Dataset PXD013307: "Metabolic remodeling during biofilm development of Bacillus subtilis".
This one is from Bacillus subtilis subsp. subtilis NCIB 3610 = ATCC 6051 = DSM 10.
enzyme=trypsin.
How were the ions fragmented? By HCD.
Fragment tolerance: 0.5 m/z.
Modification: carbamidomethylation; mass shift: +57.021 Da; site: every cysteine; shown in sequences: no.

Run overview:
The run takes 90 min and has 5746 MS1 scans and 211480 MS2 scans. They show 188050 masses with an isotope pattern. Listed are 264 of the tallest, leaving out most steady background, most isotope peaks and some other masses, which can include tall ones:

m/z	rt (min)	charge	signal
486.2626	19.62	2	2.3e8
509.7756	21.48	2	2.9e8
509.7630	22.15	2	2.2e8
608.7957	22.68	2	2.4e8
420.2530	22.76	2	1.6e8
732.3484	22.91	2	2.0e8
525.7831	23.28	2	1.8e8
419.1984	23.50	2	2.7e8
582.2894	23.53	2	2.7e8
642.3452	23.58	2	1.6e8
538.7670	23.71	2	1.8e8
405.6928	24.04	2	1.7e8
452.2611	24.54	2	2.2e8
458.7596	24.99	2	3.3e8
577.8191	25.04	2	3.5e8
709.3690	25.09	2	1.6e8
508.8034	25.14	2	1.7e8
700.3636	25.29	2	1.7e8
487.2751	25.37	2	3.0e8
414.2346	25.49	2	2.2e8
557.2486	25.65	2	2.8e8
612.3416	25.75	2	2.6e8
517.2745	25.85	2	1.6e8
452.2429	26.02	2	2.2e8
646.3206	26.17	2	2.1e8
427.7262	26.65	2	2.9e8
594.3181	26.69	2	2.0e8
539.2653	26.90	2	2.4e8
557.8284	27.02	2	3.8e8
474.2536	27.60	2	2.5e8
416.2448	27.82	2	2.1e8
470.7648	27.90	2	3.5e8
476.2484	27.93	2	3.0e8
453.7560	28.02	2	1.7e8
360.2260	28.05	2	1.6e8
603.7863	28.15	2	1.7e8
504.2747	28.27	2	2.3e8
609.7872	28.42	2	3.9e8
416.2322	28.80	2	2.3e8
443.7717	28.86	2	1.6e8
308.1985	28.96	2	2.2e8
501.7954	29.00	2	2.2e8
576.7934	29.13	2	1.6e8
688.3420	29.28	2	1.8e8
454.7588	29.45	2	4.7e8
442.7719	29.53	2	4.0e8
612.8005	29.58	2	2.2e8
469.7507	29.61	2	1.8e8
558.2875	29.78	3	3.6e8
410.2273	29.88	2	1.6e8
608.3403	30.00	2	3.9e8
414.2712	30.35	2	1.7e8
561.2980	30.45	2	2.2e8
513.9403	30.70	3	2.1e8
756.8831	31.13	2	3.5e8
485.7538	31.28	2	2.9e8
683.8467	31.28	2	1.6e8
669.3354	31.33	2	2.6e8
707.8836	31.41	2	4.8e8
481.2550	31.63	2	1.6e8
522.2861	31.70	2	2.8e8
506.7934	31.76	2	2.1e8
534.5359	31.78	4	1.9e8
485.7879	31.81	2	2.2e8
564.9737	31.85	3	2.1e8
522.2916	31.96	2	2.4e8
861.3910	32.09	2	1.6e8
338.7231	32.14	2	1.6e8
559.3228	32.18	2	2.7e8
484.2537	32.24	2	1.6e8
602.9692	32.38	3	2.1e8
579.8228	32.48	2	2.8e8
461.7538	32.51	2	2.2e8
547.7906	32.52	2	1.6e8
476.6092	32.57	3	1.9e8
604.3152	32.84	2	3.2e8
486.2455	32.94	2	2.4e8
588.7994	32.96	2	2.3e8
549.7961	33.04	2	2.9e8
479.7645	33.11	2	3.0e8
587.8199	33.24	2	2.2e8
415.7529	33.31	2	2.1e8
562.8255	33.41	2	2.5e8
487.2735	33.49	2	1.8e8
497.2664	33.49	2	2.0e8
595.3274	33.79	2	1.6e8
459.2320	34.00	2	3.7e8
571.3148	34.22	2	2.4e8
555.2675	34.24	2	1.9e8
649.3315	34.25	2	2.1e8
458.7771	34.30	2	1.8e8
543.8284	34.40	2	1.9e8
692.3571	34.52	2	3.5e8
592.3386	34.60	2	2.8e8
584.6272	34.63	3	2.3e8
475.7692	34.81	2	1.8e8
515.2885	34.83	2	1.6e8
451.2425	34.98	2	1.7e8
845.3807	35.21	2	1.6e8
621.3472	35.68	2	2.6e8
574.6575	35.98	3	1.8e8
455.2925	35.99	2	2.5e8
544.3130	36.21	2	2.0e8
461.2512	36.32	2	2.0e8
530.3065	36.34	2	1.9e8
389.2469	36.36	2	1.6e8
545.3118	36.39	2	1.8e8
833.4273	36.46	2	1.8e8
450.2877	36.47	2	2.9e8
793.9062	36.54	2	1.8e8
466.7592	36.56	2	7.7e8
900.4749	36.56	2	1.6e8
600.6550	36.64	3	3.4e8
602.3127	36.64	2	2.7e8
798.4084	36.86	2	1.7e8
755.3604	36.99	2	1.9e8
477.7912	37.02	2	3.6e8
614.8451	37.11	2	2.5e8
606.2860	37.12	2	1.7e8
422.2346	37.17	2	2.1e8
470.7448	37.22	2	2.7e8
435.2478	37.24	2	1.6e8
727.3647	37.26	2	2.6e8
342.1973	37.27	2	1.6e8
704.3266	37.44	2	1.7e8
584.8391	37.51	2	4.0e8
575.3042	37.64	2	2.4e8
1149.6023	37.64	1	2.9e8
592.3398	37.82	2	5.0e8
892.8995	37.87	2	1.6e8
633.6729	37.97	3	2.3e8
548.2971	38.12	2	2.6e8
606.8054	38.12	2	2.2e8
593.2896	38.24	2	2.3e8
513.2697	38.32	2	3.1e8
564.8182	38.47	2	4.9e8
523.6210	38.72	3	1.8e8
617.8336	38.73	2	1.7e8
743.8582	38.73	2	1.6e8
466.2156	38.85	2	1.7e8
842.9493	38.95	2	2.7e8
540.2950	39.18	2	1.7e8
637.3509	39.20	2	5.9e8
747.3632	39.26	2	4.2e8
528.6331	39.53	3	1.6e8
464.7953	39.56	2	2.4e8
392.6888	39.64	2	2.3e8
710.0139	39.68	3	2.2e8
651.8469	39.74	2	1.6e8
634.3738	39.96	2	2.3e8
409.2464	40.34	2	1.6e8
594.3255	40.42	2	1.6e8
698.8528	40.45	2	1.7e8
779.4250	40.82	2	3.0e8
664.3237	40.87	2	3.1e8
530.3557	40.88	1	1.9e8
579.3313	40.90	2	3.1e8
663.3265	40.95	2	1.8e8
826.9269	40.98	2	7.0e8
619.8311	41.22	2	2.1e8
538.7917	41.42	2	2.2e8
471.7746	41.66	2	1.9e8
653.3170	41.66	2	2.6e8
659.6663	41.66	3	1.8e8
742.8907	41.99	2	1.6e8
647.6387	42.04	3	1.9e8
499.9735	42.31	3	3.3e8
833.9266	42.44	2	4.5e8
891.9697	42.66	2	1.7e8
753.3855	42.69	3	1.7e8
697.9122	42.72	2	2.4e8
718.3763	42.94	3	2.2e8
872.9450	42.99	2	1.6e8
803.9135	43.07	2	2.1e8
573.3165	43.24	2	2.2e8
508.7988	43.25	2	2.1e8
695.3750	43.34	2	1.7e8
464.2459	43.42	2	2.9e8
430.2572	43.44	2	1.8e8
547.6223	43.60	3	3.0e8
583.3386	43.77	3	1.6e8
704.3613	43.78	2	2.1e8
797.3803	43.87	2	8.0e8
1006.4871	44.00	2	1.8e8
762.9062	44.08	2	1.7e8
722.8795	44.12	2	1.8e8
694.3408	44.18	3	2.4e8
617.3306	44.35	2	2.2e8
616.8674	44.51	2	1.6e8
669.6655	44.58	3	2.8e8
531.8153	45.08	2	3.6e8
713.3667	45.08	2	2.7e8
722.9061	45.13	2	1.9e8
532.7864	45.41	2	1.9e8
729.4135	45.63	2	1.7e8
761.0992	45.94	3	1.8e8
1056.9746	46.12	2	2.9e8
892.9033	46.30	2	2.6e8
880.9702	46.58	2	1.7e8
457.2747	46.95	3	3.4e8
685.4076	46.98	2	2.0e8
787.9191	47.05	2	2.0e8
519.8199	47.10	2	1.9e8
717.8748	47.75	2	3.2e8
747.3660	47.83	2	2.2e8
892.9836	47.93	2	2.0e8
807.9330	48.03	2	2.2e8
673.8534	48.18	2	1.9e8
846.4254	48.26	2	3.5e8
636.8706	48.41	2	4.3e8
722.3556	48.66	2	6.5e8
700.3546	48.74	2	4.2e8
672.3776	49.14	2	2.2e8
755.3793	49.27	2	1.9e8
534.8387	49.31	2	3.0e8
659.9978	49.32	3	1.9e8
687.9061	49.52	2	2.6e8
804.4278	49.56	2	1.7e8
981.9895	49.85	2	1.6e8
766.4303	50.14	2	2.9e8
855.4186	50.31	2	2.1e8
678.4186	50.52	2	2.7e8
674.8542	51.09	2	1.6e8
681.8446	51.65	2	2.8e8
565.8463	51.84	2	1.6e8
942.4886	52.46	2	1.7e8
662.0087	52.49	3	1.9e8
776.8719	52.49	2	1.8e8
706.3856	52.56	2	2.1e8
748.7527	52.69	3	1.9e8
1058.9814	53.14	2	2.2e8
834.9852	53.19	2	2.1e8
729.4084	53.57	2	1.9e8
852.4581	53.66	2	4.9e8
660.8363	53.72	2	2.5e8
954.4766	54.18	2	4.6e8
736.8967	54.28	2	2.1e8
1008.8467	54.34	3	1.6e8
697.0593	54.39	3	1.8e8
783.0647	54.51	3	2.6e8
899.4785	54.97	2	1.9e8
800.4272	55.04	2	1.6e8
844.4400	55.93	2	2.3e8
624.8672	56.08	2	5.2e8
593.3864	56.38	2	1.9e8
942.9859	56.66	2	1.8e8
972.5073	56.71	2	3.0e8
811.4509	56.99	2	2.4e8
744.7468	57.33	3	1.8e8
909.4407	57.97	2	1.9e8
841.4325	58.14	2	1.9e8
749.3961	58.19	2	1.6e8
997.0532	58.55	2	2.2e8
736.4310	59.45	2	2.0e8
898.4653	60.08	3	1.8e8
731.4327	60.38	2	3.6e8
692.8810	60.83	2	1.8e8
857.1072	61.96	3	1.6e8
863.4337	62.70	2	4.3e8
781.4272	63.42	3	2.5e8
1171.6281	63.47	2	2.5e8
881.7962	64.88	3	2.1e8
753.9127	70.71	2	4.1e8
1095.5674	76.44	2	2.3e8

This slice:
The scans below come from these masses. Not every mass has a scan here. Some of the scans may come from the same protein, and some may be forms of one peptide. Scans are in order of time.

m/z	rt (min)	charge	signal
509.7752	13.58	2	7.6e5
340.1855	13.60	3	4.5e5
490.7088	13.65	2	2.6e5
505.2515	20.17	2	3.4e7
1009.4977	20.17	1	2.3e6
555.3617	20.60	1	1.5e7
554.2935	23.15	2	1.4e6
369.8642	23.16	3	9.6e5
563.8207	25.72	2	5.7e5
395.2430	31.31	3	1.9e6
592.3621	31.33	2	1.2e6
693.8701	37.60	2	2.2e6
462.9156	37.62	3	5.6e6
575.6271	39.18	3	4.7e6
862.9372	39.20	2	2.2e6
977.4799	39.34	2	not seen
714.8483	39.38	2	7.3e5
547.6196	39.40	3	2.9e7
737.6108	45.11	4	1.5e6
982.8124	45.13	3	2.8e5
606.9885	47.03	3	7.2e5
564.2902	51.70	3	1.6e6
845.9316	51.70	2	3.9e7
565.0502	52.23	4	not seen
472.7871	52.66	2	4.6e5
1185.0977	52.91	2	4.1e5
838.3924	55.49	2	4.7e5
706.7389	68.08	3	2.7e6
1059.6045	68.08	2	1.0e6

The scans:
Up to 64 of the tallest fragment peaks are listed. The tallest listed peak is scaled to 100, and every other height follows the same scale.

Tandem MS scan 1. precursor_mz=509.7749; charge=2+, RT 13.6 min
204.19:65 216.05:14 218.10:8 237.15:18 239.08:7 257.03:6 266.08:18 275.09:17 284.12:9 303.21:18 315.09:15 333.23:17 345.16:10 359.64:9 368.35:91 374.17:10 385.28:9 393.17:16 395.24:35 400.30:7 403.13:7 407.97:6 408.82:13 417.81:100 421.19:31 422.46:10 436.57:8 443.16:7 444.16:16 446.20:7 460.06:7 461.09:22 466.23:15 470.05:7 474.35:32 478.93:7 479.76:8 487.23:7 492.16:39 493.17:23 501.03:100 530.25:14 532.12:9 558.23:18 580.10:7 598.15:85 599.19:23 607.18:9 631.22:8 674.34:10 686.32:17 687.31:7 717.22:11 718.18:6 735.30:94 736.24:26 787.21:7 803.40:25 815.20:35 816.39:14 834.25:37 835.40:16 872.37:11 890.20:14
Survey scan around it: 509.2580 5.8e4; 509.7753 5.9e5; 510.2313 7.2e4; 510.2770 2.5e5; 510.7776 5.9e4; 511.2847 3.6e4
Identified fragments: y2 +GK at 204.19; y3 +E at 333.23; y4 +Q at 461.09; y5 +H at 598.15; y6 +H at 735.30; y6++ at 368.35; y7 +V at 834.25; y7++ at 417.81; y8++ +L at 474.35; b3 +ALV at 284.12; b4 +H at 421.19; b5 +H at 558.23; b6 +Q at 686.32; b7 +E at 815.20; b8 +G at 872.37; y3-H2O at 315.09; y4-H2O at 443.16; y4-NH3 at 444.16; y5-H2O at 580.10; b3-H2O at 266.08; b4-H2O at 403.13; precursor-H2O++ at 501.03; y5 13C at 599.19; b6 13C at 687.31; y6 13C at 736.24; b7 13C at 816.39; y7 13C at 835.40
Matches:
1. ALVHHQEGK (99%)

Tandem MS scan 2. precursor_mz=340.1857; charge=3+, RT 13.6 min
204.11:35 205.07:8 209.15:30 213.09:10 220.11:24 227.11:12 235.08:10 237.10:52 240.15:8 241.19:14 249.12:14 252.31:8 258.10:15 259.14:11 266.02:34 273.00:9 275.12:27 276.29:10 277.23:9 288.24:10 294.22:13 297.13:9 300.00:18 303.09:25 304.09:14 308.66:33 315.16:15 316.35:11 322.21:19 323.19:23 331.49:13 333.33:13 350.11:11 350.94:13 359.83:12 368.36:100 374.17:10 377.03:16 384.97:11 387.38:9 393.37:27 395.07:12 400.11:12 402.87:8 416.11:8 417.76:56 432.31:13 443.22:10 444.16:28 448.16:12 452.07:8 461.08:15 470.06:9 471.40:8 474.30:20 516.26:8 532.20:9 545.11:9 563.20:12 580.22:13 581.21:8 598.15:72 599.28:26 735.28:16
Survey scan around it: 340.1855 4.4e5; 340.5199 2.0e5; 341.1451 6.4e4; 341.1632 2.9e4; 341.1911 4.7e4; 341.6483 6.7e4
The same neutral mass as scan 1, in a different charge state and at about the same time. Shared peaks include that scan's y2, y4, y5, y6, y6++, y7++ and y8++.
Identified fragments: y2 +GK at 204.11; y4 +QE at 461.08; y5 +H at 598.15; y6 +H at 735.28; y6++ at 368.36; y7++ +V at 417.76; y8++ +L at 474.30; b3-H2O at 266.02; y5 13C at 599.28
Matches:
1. ALVHHQEGK (99%)

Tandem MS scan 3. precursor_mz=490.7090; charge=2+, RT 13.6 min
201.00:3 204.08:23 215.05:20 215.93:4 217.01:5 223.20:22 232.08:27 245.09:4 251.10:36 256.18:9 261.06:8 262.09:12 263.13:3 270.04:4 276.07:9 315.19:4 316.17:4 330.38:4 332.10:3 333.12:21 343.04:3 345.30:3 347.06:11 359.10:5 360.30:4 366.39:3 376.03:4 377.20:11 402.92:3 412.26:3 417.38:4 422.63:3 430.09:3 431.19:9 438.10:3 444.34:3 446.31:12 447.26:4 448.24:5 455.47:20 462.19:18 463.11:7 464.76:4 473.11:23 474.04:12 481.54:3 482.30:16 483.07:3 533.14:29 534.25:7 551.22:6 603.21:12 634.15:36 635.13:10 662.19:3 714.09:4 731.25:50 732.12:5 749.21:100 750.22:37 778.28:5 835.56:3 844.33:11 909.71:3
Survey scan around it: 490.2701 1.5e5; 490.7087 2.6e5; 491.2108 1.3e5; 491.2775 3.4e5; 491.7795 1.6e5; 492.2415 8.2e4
Identified fragments: y2 +SR at 262.09; y3 +A at 333.12; y4 +E at 462.19; y5 +A at 533.14; y6 +T at 634.15; y7 +D at 749.21; y8++ +C at 455.47; b2 +AC at 232.08; b3 +D at 347.06; b4 +T at 448.24; y2-NH3 at 245.09; y3-H2O at 315.19; y3-NH3 at 316.17; y8-H2O++ at 446.31; b4-H2O at 430.09; a2 at 204.08; a8 at 778.28; y4 13C at 463.11; y5 13C at 534.25; y6 13C at 635.13; y7 13C at 750.22
Matches:
1. ACDTAEASR (99%)

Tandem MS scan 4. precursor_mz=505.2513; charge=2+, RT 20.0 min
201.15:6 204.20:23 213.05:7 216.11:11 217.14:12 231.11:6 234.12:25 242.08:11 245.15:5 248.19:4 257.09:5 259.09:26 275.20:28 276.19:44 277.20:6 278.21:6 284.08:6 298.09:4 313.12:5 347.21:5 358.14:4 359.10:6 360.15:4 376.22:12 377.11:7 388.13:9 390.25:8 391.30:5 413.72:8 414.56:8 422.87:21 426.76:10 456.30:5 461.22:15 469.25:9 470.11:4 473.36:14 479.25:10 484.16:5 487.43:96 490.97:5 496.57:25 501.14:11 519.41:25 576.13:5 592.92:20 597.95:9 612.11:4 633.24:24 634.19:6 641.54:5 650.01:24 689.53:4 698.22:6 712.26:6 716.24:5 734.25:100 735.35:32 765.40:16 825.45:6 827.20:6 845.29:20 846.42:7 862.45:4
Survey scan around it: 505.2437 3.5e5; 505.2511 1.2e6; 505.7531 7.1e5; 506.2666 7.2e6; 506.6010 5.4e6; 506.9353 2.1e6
Identified fragments: y2 +SK at 234.12; y3 +I at 347.21; y4 +N at 461.22; y4++ at 231.11; y6 +GD at 633.24; y7 +T at 734.25; y8 +Q at 862.45; b2 +FQ at 276.19; b3 +T at 377.11; y2-H2O at 216.11; y2-NH3 at 217.14; y7-H2O at 716.24; b2-NH3 at 259.09; b3-H2O at 359.10; b8-H2O at 845.29; a2 at 248.19; y6 13C at 634.19; y7 13C at 735.35
Matches:
1. FQTGDNISK (99%)

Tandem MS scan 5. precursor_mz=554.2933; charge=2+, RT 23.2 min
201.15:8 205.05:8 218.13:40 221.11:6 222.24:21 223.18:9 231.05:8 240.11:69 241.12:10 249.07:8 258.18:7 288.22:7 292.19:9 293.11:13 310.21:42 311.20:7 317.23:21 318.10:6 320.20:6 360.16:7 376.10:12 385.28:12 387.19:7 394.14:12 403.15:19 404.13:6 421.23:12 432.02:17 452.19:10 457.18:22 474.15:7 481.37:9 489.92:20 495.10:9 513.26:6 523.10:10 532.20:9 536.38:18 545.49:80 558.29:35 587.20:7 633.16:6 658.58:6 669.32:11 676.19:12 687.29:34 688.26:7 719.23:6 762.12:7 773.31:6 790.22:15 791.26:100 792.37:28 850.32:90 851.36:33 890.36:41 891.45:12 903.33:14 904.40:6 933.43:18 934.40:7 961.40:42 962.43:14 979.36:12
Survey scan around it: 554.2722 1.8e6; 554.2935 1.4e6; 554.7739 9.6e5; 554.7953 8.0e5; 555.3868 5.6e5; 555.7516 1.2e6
Identified fragments: y2 +AK at 218.13; y3 +V at 317.23; y4 +D at 432.02; y7 +SRD at 790.22; y8 +I at 903.33; y8++ at 452.19; b2 +GF at 205.05; b6 at 676.19; b7 +D at 791.26; b8 +V at 890.36; b9 +A at 961.40; b9++ at 481.37; y2-NH3 at 201.15; b4-H2O at 387.19; precursor-H2O++ at 545.49; b7 13C at 792.37; b8 13C at 891.45; y8 13C at 904.40; b9 13C at 962.43
Matches:
1. GFISRDDVAK (99%)

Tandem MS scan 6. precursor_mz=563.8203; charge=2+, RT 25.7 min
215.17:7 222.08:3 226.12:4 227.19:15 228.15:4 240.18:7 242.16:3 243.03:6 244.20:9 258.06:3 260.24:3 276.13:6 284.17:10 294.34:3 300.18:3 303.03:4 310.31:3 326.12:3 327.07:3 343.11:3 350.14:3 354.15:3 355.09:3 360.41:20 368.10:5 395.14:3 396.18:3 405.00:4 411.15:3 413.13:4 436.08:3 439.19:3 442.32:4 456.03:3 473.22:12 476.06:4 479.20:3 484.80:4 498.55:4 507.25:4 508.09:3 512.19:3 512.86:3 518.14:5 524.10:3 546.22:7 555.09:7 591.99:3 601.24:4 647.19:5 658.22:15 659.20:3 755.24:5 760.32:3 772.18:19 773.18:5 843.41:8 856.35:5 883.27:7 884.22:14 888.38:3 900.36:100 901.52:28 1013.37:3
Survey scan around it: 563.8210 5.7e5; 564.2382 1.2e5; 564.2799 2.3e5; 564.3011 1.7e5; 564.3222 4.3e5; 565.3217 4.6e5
Identified fragments: y2 +QR at 303.03; y3 +G at 360.41; y4 +I at 473.22; y5 +Q at 601.24; y6 +G at 658.22; y7 +N at 772.18; y8 +A at 843.41; y9 +G at 900.36; b2 +LI at 227.19; b3 +G at 284.17; b4 +A at 355.09; y3-NH3 at 343.11; y6 13C at 659.20; y7 13C at 773.18; y9 13C at 901.52
Matches:
1. LIGANGQIGQR (99%)

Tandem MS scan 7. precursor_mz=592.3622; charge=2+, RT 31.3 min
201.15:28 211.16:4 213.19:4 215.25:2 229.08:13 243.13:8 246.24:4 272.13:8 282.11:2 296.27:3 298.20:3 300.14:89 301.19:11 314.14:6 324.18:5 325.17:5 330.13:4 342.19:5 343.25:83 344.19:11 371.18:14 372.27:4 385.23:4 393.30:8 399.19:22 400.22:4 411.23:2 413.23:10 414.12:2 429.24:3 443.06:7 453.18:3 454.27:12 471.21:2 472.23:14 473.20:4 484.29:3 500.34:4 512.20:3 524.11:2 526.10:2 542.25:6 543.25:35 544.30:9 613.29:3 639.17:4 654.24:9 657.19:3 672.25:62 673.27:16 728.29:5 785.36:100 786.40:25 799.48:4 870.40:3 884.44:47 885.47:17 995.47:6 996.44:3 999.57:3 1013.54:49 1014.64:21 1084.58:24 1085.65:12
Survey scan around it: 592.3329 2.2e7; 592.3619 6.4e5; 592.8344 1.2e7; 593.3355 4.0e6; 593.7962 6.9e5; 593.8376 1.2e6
Identified fragments: y8 at 799.48; y9 +A at 870.40; y10 +E at 999.57; y10++ at 500.34; b3 +AIE at 314.14; b4 +A at 385.23; y3-NH3 at 399.19; b3-H2O at 296.27
Matches:
1. AIEAAAIAGIKR (90%)

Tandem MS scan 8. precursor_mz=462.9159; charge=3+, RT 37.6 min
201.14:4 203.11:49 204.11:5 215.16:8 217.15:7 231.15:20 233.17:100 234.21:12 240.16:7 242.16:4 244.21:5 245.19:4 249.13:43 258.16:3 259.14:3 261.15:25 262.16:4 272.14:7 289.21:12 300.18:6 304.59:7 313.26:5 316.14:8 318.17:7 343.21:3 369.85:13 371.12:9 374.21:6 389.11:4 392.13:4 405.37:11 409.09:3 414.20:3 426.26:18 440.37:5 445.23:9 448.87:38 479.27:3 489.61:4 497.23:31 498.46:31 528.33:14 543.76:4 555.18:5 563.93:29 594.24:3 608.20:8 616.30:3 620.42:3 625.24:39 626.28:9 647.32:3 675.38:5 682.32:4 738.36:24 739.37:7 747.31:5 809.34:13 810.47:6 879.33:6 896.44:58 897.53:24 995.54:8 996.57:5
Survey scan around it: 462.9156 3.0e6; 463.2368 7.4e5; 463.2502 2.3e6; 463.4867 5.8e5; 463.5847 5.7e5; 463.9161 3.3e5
Identified fragments: y2 +NR at 289.21; y3 +H at 426.26; y4 +A at 497.23; y4++ at 249.13; y5 +Q at 625.24; y6 +L at 738.36; y6++ at 369.85; y7 +A at 809.34; y7++ at 405.37; y8 +S at 896.44; y8++ at 448.87; y9 +V at 995.54; y9++ at 498.46; y10++ +M at 563.93; y11++ +I at 620.42; b2 +FI at 261.15; b3 +M at 392.13; y2-NH3 at 272.14; y4-H2O at 479.27; y5-NH3 at 608.20; b3-H2O at 374.21; a2 at 233.17; y5 13C at 626.28; y6 13C at 739.37; y7 13C at 810.47; y8 13C at 897.53; y9 13C at 996.57
Matches:
1. FIMVSALQAHNR (99%)

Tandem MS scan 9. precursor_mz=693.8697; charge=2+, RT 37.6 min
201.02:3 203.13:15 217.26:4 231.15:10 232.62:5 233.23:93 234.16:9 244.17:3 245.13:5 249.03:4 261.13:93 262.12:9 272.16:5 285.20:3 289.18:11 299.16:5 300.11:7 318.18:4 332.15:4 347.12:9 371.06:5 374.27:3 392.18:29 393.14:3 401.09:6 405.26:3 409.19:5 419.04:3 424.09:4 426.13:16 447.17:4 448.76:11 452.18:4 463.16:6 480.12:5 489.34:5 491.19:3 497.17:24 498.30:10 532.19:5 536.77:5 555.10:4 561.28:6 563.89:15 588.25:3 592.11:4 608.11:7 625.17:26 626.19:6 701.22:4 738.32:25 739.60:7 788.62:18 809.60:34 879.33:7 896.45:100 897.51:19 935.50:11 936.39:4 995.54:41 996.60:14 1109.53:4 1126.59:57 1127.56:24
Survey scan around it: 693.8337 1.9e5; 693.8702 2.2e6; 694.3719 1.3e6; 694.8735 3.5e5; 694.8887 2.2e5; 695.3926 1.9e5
The same neutral mass as scan 8, in a different charge state and at about the same time. Shared peaks include that scan's y5, y6, y7, y7++, y8, y8++, y9 and y10++.
Identified fragments: y2 +NR at 289.18; y3 +H at 426.13; y4 +A at 497.17; y5 +Q at 625.17; y6 +L at 738.32; y7 +A at 809.60; y7++ at 405.26; y8 +S at 896.45; y8++ at 448.76; y9 +V at 995.54; y10 +M at 1126.59; y10++ at 563.89; b2 +FI at 261.13; b3 +M at 392.18; b4 +V at 491.19; y2-NH3 at 272.16; y3-NH3 at 409.19; y4-NH3 at 480.12; y8-NH3 at 879.33; y10-NH3 at 1109.53; b3-H2O at 374.27; a2 at 233.23; a4 at 463.16; b3 13C at 393.14; y5 13C at 626.19; y8 13C at 897.51; y9 13C at 996.60; y10 13C at 1127.56
Matches:
1. FIMVSALQAHNR (99%)

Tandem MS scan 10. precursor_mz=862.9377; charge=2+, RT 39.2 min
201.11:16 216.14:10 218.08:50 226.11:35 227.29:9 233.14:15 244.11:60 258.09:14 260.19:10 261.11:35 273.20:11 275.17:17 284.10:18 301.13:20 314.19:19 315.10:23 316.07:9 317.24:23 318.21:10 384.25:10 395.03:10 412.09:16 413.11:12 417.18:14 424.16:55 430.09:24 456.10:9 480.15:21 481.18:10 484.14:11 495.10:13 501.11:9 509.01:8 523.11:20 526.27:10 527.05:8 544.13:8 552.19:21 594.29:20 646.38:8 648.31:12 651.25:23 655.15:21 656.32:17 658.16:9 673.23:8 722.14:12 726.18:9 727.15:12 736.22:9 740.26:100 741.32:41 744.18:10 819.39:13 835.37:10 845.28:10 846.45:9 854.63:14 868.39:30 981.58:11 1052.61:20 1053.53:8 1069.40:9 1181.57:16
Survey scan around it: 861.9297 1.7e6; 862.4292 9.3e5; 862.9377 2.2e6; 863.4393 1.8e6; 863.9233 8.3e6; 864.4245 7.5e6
Identified fragments: y2 +AK at 218.08; y3 +V at 317.24; y4 +Y at 480.15; y6 +PY at 740.26; y7 +K at 868.39; y8 +L at 981.58; y9 +A at 1052.61; y10 +E at 1181.57; y11++ +N at 648.31; b2 +EN at 244.11; b3 +W at 430.09; b4 +N at 544.13; b5 +E at 673.23; b6 +A at 744.18; y2-NH3 at 201.11; b2-H2O at 226.11; b3-H2O at 412.09; b4-H2O at 526.27; b5-H2O at 655.15; b6-H2O at 726.18; b6-NH3 at 727.15; a2 at 216.14; y6 13C at 741.32; y9 13C at 1053.53
Matches:
1. ENWNEALKPYYVAK (99%)

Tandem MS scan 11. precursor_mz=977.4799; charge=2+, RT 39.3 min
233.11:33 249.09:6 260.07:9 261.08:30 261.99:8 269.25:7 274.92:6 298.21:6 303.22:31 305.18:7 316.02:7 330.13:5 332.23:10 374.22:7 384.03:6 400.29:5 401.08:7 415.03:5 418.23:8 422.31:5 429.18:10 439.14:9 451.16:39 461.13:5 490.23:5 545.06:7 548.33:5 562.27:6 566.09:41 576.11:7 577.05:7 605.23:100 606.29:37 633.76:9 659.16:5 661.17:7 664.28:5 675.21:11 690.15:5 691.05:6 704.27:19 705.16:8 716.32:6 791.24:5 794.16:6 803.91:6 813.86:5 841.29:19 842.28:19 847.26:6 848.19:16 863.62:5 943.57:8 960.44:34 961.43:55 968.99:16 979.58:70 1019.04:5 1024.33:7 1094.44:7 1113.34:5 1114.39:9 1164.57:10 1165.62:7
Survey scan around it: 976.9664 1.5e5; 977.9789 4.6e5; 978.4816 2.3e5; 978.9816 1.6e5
Identified fragments: y5 at 605.23; y6 +V at 704.27; y7 +H at 841.29; y10 +ADH at 1164.57; y11++ +T at 633.76; b2 +FL at 261.08; b3 +A at 332.23; b4 +E at 461.13; b5 +D at 576.11; b10 at 1113.34; b12++ +HV at 675.21; y8-NH3 at 961.43; a2 at 233.11; a6 at 661.17; y5 13C at 606.29; y6 13C at 705.16; y10 13C at 1165.62
Matches:
1. FLAEDITADHHVPAFDR (99%)

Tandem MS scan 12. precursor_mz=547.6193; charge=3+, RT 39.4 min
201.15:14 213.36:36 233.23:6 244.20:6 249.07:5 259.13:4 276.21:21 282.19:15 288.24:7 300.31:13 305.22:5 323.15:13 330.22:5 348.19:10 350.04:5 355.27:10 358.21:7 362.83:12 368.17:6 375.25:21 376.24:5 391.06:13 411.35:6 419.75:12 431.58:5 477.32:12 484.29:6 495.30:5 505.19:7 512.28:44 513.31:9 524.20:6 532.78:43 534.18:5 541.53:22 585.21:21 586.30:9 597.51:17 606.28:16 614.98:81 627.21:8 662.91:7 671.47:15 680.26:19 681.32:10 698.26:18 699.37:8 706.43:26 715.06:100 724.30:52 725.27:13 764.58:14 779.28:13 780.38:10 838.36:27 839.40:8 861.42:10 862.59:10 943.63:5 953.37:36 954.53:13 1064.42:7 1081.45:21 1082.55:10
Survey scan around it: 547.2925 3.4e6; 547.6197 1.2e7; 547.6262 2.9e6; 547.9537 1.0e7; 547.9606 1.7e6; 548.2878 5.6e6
Identified fragments: y2 +IR at 288.24; y3 +S at 375.25; y4 +H at 512.28; y5 +D at 627.21; y6 +P at 724.30; y6++ at 362.83; y7 +N at 838.36; y7++ at 419.75; y8 +D at 953.37; y8++ at 477.32; y9 +Q at 1081.45; y10++ +F at 614.98; y11++ +L at 671.47; y12++ +S at 715.06; y13++ +V at 764.58; y3-NH3 at 358.21; y4-NH3 at 495.30; y9-NH3 at 1064.42; b3-H2O at 282.19; y3 13C at 376.24; y4 13C at 513.31; y6 13C at 725.27; y7 13C at 839.40; y8 13C at 954.53; y9 13C at 1082.55
Matches:
1. LVSLFQDNPDHSIR (99%)

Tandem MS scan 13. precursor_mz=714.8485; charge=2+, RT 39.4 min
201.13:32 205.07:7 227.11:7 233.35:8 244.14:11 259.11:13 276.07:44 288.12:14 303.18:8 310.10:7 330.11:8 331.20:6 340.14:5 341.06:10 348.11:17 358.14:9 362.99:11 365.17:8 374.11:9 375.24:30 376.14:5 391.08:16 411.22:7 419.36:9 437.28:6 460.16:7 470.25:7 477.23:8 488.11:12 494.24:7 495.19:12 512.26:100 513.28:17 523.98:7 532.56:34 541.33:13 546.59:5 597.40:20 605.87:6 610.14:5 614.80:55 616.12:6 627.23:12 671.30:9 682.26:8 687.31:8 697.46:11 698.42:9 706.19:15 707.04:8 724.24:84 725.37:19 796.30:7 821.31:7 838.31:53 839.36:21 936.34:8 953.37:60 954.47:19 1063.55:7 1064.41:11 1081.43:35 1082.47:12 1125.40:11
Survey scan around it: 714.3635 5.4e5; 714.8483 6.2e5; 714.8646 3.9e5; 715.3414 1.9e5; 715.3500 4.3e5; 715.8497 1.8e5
Relative to scan 12, the neutral mass is about 212.15 Da lighter. The two peak together, so the shorter may have broken off the longer in the ion source. Shared peaks include scan 12's y5, y6, y7, y8, y8++, y9, y10++ and y11++.
Identified fragments: y2 +IR at 288.12; y3 +S at 375.24; y4 +H at 512.26; y5 +D at 627.23; y6 +P at 724.24; y7 +N at 838.31; y8 +D at 953.37; y8++ at 477.23; y9 +Q at 1081.43; y9++ at 541.33; y10++ +F at 614.80; y11++ +L at 671.30; b2 +SL at 201.13; b3 +F at 348.11; y3-NH3 at 358.14; y4-H2O at 494.24; y4-NH3 at 495.19; y5-NH3 at 610.14; y7-NH3 at 821.31; y8-NH3 at 936.34; y9-H2O at 1063.55; y9-NH3 at 1064.41; b3-H2O at 330.11; b6-H2O at 687.31; y3 13C at 376.14; y4 13C at 513.28; y6 13C at 725.37; y7 13C at 839.36; y8 13C at 954.47; y9 13C at 1082.47
Matches:
1. SLFQDNPDHSIR (99%)

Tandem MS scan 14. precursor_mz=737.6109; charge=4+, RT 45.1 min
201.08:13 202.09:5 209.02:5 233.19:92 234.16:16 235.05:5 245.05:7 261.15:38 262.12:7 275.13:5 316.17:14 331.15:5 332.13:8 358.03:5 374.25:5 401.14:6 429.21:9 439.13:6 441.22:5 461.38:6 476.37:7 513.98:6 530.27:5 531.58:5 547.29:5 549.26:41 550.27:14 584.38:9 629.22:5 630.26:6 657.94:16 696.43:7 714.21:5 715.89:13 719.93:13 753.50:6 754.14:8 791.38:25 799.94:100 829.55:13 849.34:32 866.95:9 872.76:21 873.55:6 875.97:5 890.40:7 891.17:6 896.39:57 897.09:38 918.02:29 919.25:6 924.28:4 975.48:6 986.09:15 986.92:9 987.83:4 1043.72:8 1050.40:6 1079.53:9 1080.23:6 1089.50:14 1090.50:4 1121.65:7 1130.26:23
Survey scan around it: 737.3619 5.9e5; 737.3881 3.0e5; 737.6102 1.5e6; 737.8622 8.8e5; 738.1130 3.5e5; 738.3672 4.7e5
Identified fragments: none
Matches: unidentified

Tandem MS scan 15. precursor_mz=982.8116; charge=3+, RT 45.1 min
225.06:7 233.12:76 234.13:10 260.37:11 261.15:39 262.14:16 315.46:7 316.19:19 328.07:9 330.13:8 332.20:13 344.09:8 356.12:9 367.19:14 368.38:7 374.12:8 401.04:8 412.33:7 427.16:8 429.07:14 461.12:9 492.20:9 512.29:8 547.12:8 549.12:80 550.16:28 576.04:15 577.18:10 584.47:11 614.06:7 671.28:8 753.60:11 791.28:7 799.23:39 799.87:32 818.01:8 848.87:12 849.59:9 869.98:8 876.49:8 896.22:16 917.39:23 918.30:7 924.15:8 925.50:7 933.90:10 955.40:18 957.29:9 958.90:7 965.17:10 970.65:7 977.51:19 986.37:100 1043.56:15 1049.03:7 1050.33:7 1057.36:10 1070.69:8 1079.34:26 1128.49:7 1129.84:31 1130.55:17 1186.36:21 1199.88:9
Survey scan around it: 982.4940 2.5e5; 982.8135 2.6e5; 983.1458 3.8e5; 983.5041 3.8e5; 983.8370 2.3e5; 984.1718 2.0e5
Against scan 11, the neutral mass is about 992.47 Da heavier. Recurring here: scan 11's b2, b3, b4 and b5. Shifted by that mass, divided by the ion's charge: scan 11's y11++ to 1129.84 (y20++ here).
Identified fragments: y4 at 492.20; y5 +G at 549.12; y8 +PYD at 924.15; y10++ +RS at 584.47; y14++ at 799.23; y15++ +V at 848.87; y16++ +H at 917.39; y17++ +H at 986.37; y18++ +D at 1043.56; y19++ +A at 1079.34; y20++ +T at 1129.84; y20+++ at 753.60; y21++ +I at 1186.36; y24+++ +AED at 896.22; y25+++ +L at 933.90; b2 +FL at 261.15; b3 +A at 332.20; b4 +E at 461.12; b5 +D at 576.04; b21++ at 1199.88; y3-NH3 at 328.07; b6-H2O at 671.28; a2 at 233.12; y5 13C at 550.16
Matches:
1. FLAEDITADHHVPAFDRSPYDGFAVR (99%)

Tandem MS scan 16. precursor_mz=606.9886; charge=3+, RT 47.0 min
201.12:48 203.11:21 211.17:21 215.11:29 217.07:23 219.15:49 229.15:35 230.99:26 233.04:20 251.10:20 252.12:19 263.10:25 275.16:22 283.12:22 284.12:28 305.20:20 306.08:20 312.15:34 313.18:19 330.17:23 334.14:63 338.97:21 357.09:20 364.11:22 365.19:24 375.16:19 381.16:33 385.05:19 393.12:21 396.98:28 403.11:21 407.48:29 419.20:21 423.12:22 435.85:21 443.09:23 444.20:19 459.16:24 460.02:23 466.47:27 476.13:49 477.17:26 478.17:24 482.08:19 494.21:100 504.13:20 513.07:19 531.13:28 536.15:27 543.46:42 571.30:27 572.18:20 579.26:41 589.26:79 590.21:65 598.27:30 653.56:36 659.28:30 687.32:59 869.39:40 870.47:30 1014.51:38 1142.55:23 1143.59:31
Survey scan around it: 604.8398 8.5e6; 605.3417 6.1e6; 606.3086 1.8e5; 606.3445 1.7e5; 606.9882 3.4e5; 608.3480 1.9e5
Identified fragments: y2 +KK at 275.16; y4 +AL at 459.16; y8 at 869.39; y10++ +DT at 543.46; y11 +G at 1142.55; y13++ +TE at 687.32; b2 +AF at 219.15; b3 +D at 334.14; b9++ at 476.13; y5-NH3 at 571.30; b2-H2O at 201.12; a3 at 306.08; y6 or b6-H2O at 659.28
Matches:
1. AFDLTEGDTPIAEALKK (99%)

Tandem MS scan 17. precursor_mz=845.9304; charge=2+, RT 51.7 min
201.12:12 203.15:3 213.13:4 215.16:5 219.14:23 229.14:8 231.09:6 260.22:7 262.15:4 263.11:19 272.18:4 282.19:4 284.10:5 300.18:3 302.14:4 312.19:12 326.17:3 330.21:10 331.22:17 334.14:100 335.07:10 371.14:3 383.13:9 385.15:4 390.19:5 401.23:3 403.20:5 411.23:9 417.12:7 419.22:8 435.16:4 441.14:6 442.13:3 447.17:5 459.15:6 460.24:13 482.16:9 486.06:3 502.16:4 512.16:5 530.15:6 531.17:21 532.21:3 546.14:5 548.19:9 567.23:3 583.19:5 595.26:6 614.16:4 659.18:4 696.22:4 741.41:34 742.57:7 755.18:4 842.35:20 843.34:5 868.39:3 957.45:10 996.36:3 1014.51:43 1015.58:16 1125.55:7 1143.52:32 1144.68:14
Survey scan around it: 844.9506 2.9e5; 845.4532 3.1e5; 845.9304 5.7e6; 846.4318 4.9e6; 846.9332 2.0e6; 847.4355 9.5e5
Against scan 16, this peptide measures about 128.10 Da lighter. Shared peaks include scan 16's b2 and b3. Shifted by that mass: that scan's y4 to 331.22 (y3 here), y8 to 741.41 (y7 here), y11 to 1014.51 (y10 here).
Identified fragments: y2 +LK at 260.22; y3 +A at 331.22; y4 +E at 460.24; y7 +PIA at 741.41; y8 +T at 842.35; y9 +D at 957.45; y10 +G at 1014.51; y11 +E at 1143.52; b2 +AF at 219.14; b3 +D at 334.14; b4 +L at 447.17; b5 +T at 548.19; y11-H2O at 1125.55; b2-H2O at 201.12; b5-H2O at 530.15; b6-H2O at 659.18; a4 at 419.22; y5 or b5-NH3 at 531.17; y7 13C at 742.57; y8 13C at 843.34; y10 13C at 1015.58; y11 13C at 1144.68
Matches:
1. AFDLTEGDTPIAEALK (99%)

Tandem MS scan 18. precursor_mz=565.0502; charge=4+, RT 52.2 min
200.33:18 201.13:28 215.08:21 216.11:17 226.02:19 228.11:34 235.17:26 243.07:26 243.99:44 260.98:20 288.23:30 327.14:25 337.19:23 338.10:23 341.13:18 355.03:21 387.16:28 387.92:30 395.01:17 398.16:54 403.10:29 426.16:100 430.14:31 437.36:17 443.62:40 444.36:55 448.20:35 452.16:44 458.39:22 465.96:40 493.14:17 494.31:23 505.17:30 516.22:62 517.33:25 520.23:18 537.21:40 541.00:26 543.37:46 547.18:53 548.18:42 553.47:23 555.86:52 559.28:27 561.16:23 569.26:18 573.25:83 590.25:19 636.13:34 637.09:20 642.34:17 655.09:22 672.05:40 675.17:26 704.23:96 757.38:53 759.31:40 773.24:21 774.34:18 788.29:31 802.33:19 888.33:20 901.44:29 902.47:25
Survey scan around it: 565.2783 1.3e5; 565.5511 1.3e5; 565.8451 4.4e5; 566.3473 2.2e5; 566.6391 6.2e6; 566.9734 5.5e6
Identified fragments: none
Matches: unknown

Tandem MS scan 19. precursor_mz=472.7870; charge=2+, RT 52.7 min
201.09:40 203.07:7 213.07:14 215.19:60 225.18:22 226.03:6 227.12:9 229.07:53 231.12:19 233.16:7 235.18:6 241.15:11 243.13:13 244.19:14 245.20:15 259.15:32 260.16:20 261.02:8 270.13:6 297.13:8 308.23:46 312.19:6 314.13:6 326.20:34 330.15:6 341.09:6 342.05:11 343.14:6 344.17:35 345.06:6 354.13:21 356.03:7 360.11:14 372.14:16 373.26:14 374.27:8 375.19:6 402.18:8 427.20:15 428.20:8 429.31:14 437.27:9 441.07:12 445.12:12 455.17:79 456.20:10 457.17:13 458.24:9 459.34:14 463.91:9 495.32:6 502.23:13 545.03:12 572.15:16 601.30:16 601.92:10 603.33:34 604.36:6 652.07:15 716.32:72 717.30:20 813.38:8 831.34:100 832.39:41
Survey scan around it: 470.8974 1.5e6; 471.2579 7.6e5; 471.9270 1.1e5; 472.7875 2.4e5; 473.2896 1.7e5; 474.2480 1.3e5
Identified fragments: y2 +LK at 260.16; y3 +L at 373.26; y4 +E at 502.23; y5 +T at 603.33; y6 +L at 716.32; y7 +D at 831.34; b2 +ID at 229.07; b3 +L at 342.05; b5 +TE at 572.15; y2-NH3 at 243.13; y7-H2O at 813.38; a2 at 201.09; a3 at 314.13; precursor-H2O++ at 463.91; y5 13C at 604.36; y6 13C at 717.30; y7 13C at 832.39
Matches:
1. IDLTELLK (99%)

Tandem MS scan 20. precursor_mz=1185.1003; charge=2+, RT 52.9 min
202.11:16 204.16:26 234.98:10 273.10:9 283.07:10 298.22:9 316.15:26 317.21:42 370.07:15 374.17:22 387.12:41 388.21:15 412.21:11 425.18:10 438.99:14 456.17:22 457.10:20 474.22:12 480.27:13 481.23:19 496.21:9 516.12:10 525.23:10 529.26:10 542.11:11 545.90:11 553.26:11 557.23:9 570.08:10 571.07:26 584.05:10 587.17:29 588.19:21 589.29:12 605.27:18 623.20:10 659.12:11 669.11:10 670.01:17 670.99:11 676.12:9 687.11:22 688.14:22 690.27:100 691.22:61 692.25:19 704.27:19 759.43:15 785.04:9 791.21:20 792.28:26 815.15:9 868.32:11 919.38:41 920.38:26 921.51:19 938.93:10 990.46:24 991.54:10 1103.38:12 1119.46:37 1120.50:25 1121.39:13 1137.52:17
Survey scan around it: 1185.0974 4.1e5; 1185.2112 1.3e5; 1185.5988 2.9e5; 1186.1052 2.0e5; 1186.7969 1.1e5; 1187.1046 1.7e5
Identified fragments: y2 +GK at 204.16; y3 +L at 317.21; y4 +Y at 480.27; y6 +PL at 690.27; y7 +T at 791.21; y9 +GA at 919.38; y10 +A at 990.46; y11 +E at 1119.46; b2 +NS at 202.11; b3 +N at 316.15; b4 +A at 387.12; b5 +S at 474.22; b6 +M at 605.27; b7 +V at 704.27; b11 at 1137.52; b4-NH3 at 370.07; b5-H2O at 456.17; b6-H2O at 587.17; b7-NH3 at 687.11; b4 13C at 388.21; y10 13C at 991.54; y11 13C at 1120.50
Matches:
1. NSNASMVYAQAIEAGATPLYLGK (99%)

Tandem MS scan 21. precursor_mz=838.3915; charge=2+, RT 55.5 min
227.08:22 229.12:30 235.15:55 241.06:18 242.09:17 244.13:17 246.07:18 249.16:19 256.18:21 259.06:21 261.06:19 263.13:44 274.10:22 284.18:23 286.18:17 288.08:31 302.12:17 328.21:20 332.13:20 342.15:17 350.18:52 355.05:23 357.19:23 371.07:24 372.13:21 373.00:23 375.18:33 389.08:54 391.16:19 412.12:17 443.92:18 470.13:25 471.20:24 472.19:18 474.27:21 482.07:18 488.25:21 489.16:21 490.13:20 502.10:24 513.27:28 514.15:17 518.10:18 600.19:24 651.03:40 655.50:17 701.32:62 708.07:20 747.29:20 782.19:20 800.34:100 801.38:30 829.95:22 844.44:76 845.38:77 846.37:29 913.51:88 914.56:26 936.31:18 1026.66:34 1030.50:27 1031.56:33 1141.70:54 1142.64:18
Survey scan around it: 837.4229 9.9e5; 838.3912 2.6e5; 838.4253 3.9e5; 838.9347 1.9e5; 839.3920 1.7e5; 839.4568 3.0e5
Identified fragments: y3 +LSR at 375.18; y4 +V at 474.27; y6 +WS at 747.29; y7 +P at 844.44; y8 +W at 1030.50; b2 +EE at 259.06; b3 +N at 373.00; y2-H2O at 244.13; y3-H2O at 357.19; b2-H2O at 241.06; b3-H2O at 355.05; b4-H2O at 412.12; a5 at 489.16
Matches:
1. EENGSEWPWSVLSR (99%)

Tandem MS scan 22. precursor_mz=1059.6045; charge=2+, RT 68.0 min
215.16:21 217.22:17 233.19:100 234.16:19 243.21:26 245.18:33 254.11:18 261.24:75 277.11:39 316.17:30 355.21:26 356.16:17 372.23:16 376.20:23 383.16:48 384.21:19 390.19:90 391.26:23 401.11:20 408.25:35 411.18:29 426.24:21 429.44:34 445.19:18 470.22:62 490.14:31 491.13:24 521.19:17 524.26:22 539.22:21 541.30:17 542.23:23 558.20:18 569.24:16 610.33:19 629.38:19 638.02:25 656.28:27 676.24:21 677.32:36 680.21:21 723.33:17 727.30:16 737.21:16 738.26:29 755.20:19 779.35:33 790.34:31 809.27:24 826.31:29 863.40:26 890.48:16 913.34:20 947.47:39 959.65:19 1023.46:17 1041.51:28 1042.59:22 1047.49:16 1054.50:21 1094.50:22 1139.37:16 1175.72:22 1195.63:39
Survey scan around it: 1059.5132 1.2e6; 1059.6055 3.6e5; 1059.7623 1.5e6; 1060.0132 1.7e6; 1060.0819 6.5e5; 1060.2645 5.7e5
Identified fragments: y4 at 470.22; y5 +V at 569.24; y6 +S at 656.28; y7 +A at 727.30; y8 +Y at 890.48; y9 +G at 947.47; y10 +F at 1094.50; y11 +T at 1195.63; y19++ at 959.65; a5 at 426.24; b4 or y3-H2O at 355.21
Matches:
1. VTPGVTALLATFGYASVPVVR (99%)

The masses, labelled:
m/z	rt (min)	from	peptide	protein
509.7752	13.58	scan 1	ALVHHQEGK	moeA
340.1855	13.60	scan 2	ALVHHQEGK	moeA
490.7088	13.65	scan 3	ACDTAEASR	moeA
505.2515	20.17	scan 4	FQTGDNISK	moeA
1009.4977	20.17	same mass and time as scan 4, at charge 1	FQTGDNISK	moeA
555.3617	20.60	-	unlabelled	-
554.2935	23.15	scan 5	GFISRDDVAK	yhfK
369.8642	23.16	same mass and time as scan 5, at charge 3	GFISRDDVAK	yhfK
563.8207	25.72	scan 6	LIGANGQIGQR	yhfK
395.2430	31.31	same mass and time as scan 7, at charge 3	AIEAAAIAGIKR	yhfK
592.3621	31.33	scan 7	AIEAAAIAGIKR	yhfK
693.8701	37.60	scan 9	FIMVSALQAHNR	yhfK
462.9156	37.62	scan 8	FIMVSALQAHNR	yhfK
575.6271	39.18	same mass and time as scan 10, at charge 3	ENWNEALKPYYVAK	yhfK
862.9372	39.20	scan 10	ENWNEALKPYYVAK	yhfK
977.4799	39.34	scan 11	FLAEDITADHHVPAFDR	moeA
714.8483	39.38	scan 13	SLFQDNPDHSIR	yhfK
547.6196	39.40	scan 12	LVSLFQDNPDHSIR	yhfK
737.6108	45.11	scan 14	unlabelled	-
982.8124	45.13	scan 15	FLAEDITADHHVPAFDRSPYDGFAVR	moeA
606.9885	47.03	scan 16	AFDLTEGDTPIAEALKK	yhfK
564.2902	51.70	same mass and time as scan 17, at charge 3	AFDLTEGDTPIAEALK	yhfK
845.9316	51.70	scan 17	AFDLTEGDTPIAEALK	yhfK
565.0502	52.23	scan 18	unlabelled	-
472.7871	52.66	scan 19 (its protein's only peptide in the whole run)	IDLTELLK	kapD (rests on one peptide)
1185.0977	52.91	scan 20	NSNASMVYAQAIEAGATPLYLGK	moeA
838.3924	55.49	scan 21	EENGSEWPWSVLSR	moeA
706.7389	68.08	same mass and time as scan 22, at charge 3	VTPGVTALLATFGYASVPVVR	moeA
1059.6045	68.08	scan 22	VTPGVTALLATFGYASVPVVR	moeA

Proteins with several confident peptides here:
- Scans 1, 2, 3, 4, 11, 15, 20, 21 and 22: 8 peptides of Molybdopterin molybdenumtransferase (moeA, O31703). These scans cover residues 38-72, 138-146, 164-184, 211-233, 359-367 and 413-426 of its 430 residues.
- Scans 5, 6, 7, 8, 9, 10, 12, 13, 16 and 17: 9 peptides of Uncharacterized sugar epimerase YhfK (yhfK, O07609). These scans cover residues 5-29, 96-133, 173-182 and 197-213 of its 214 residues.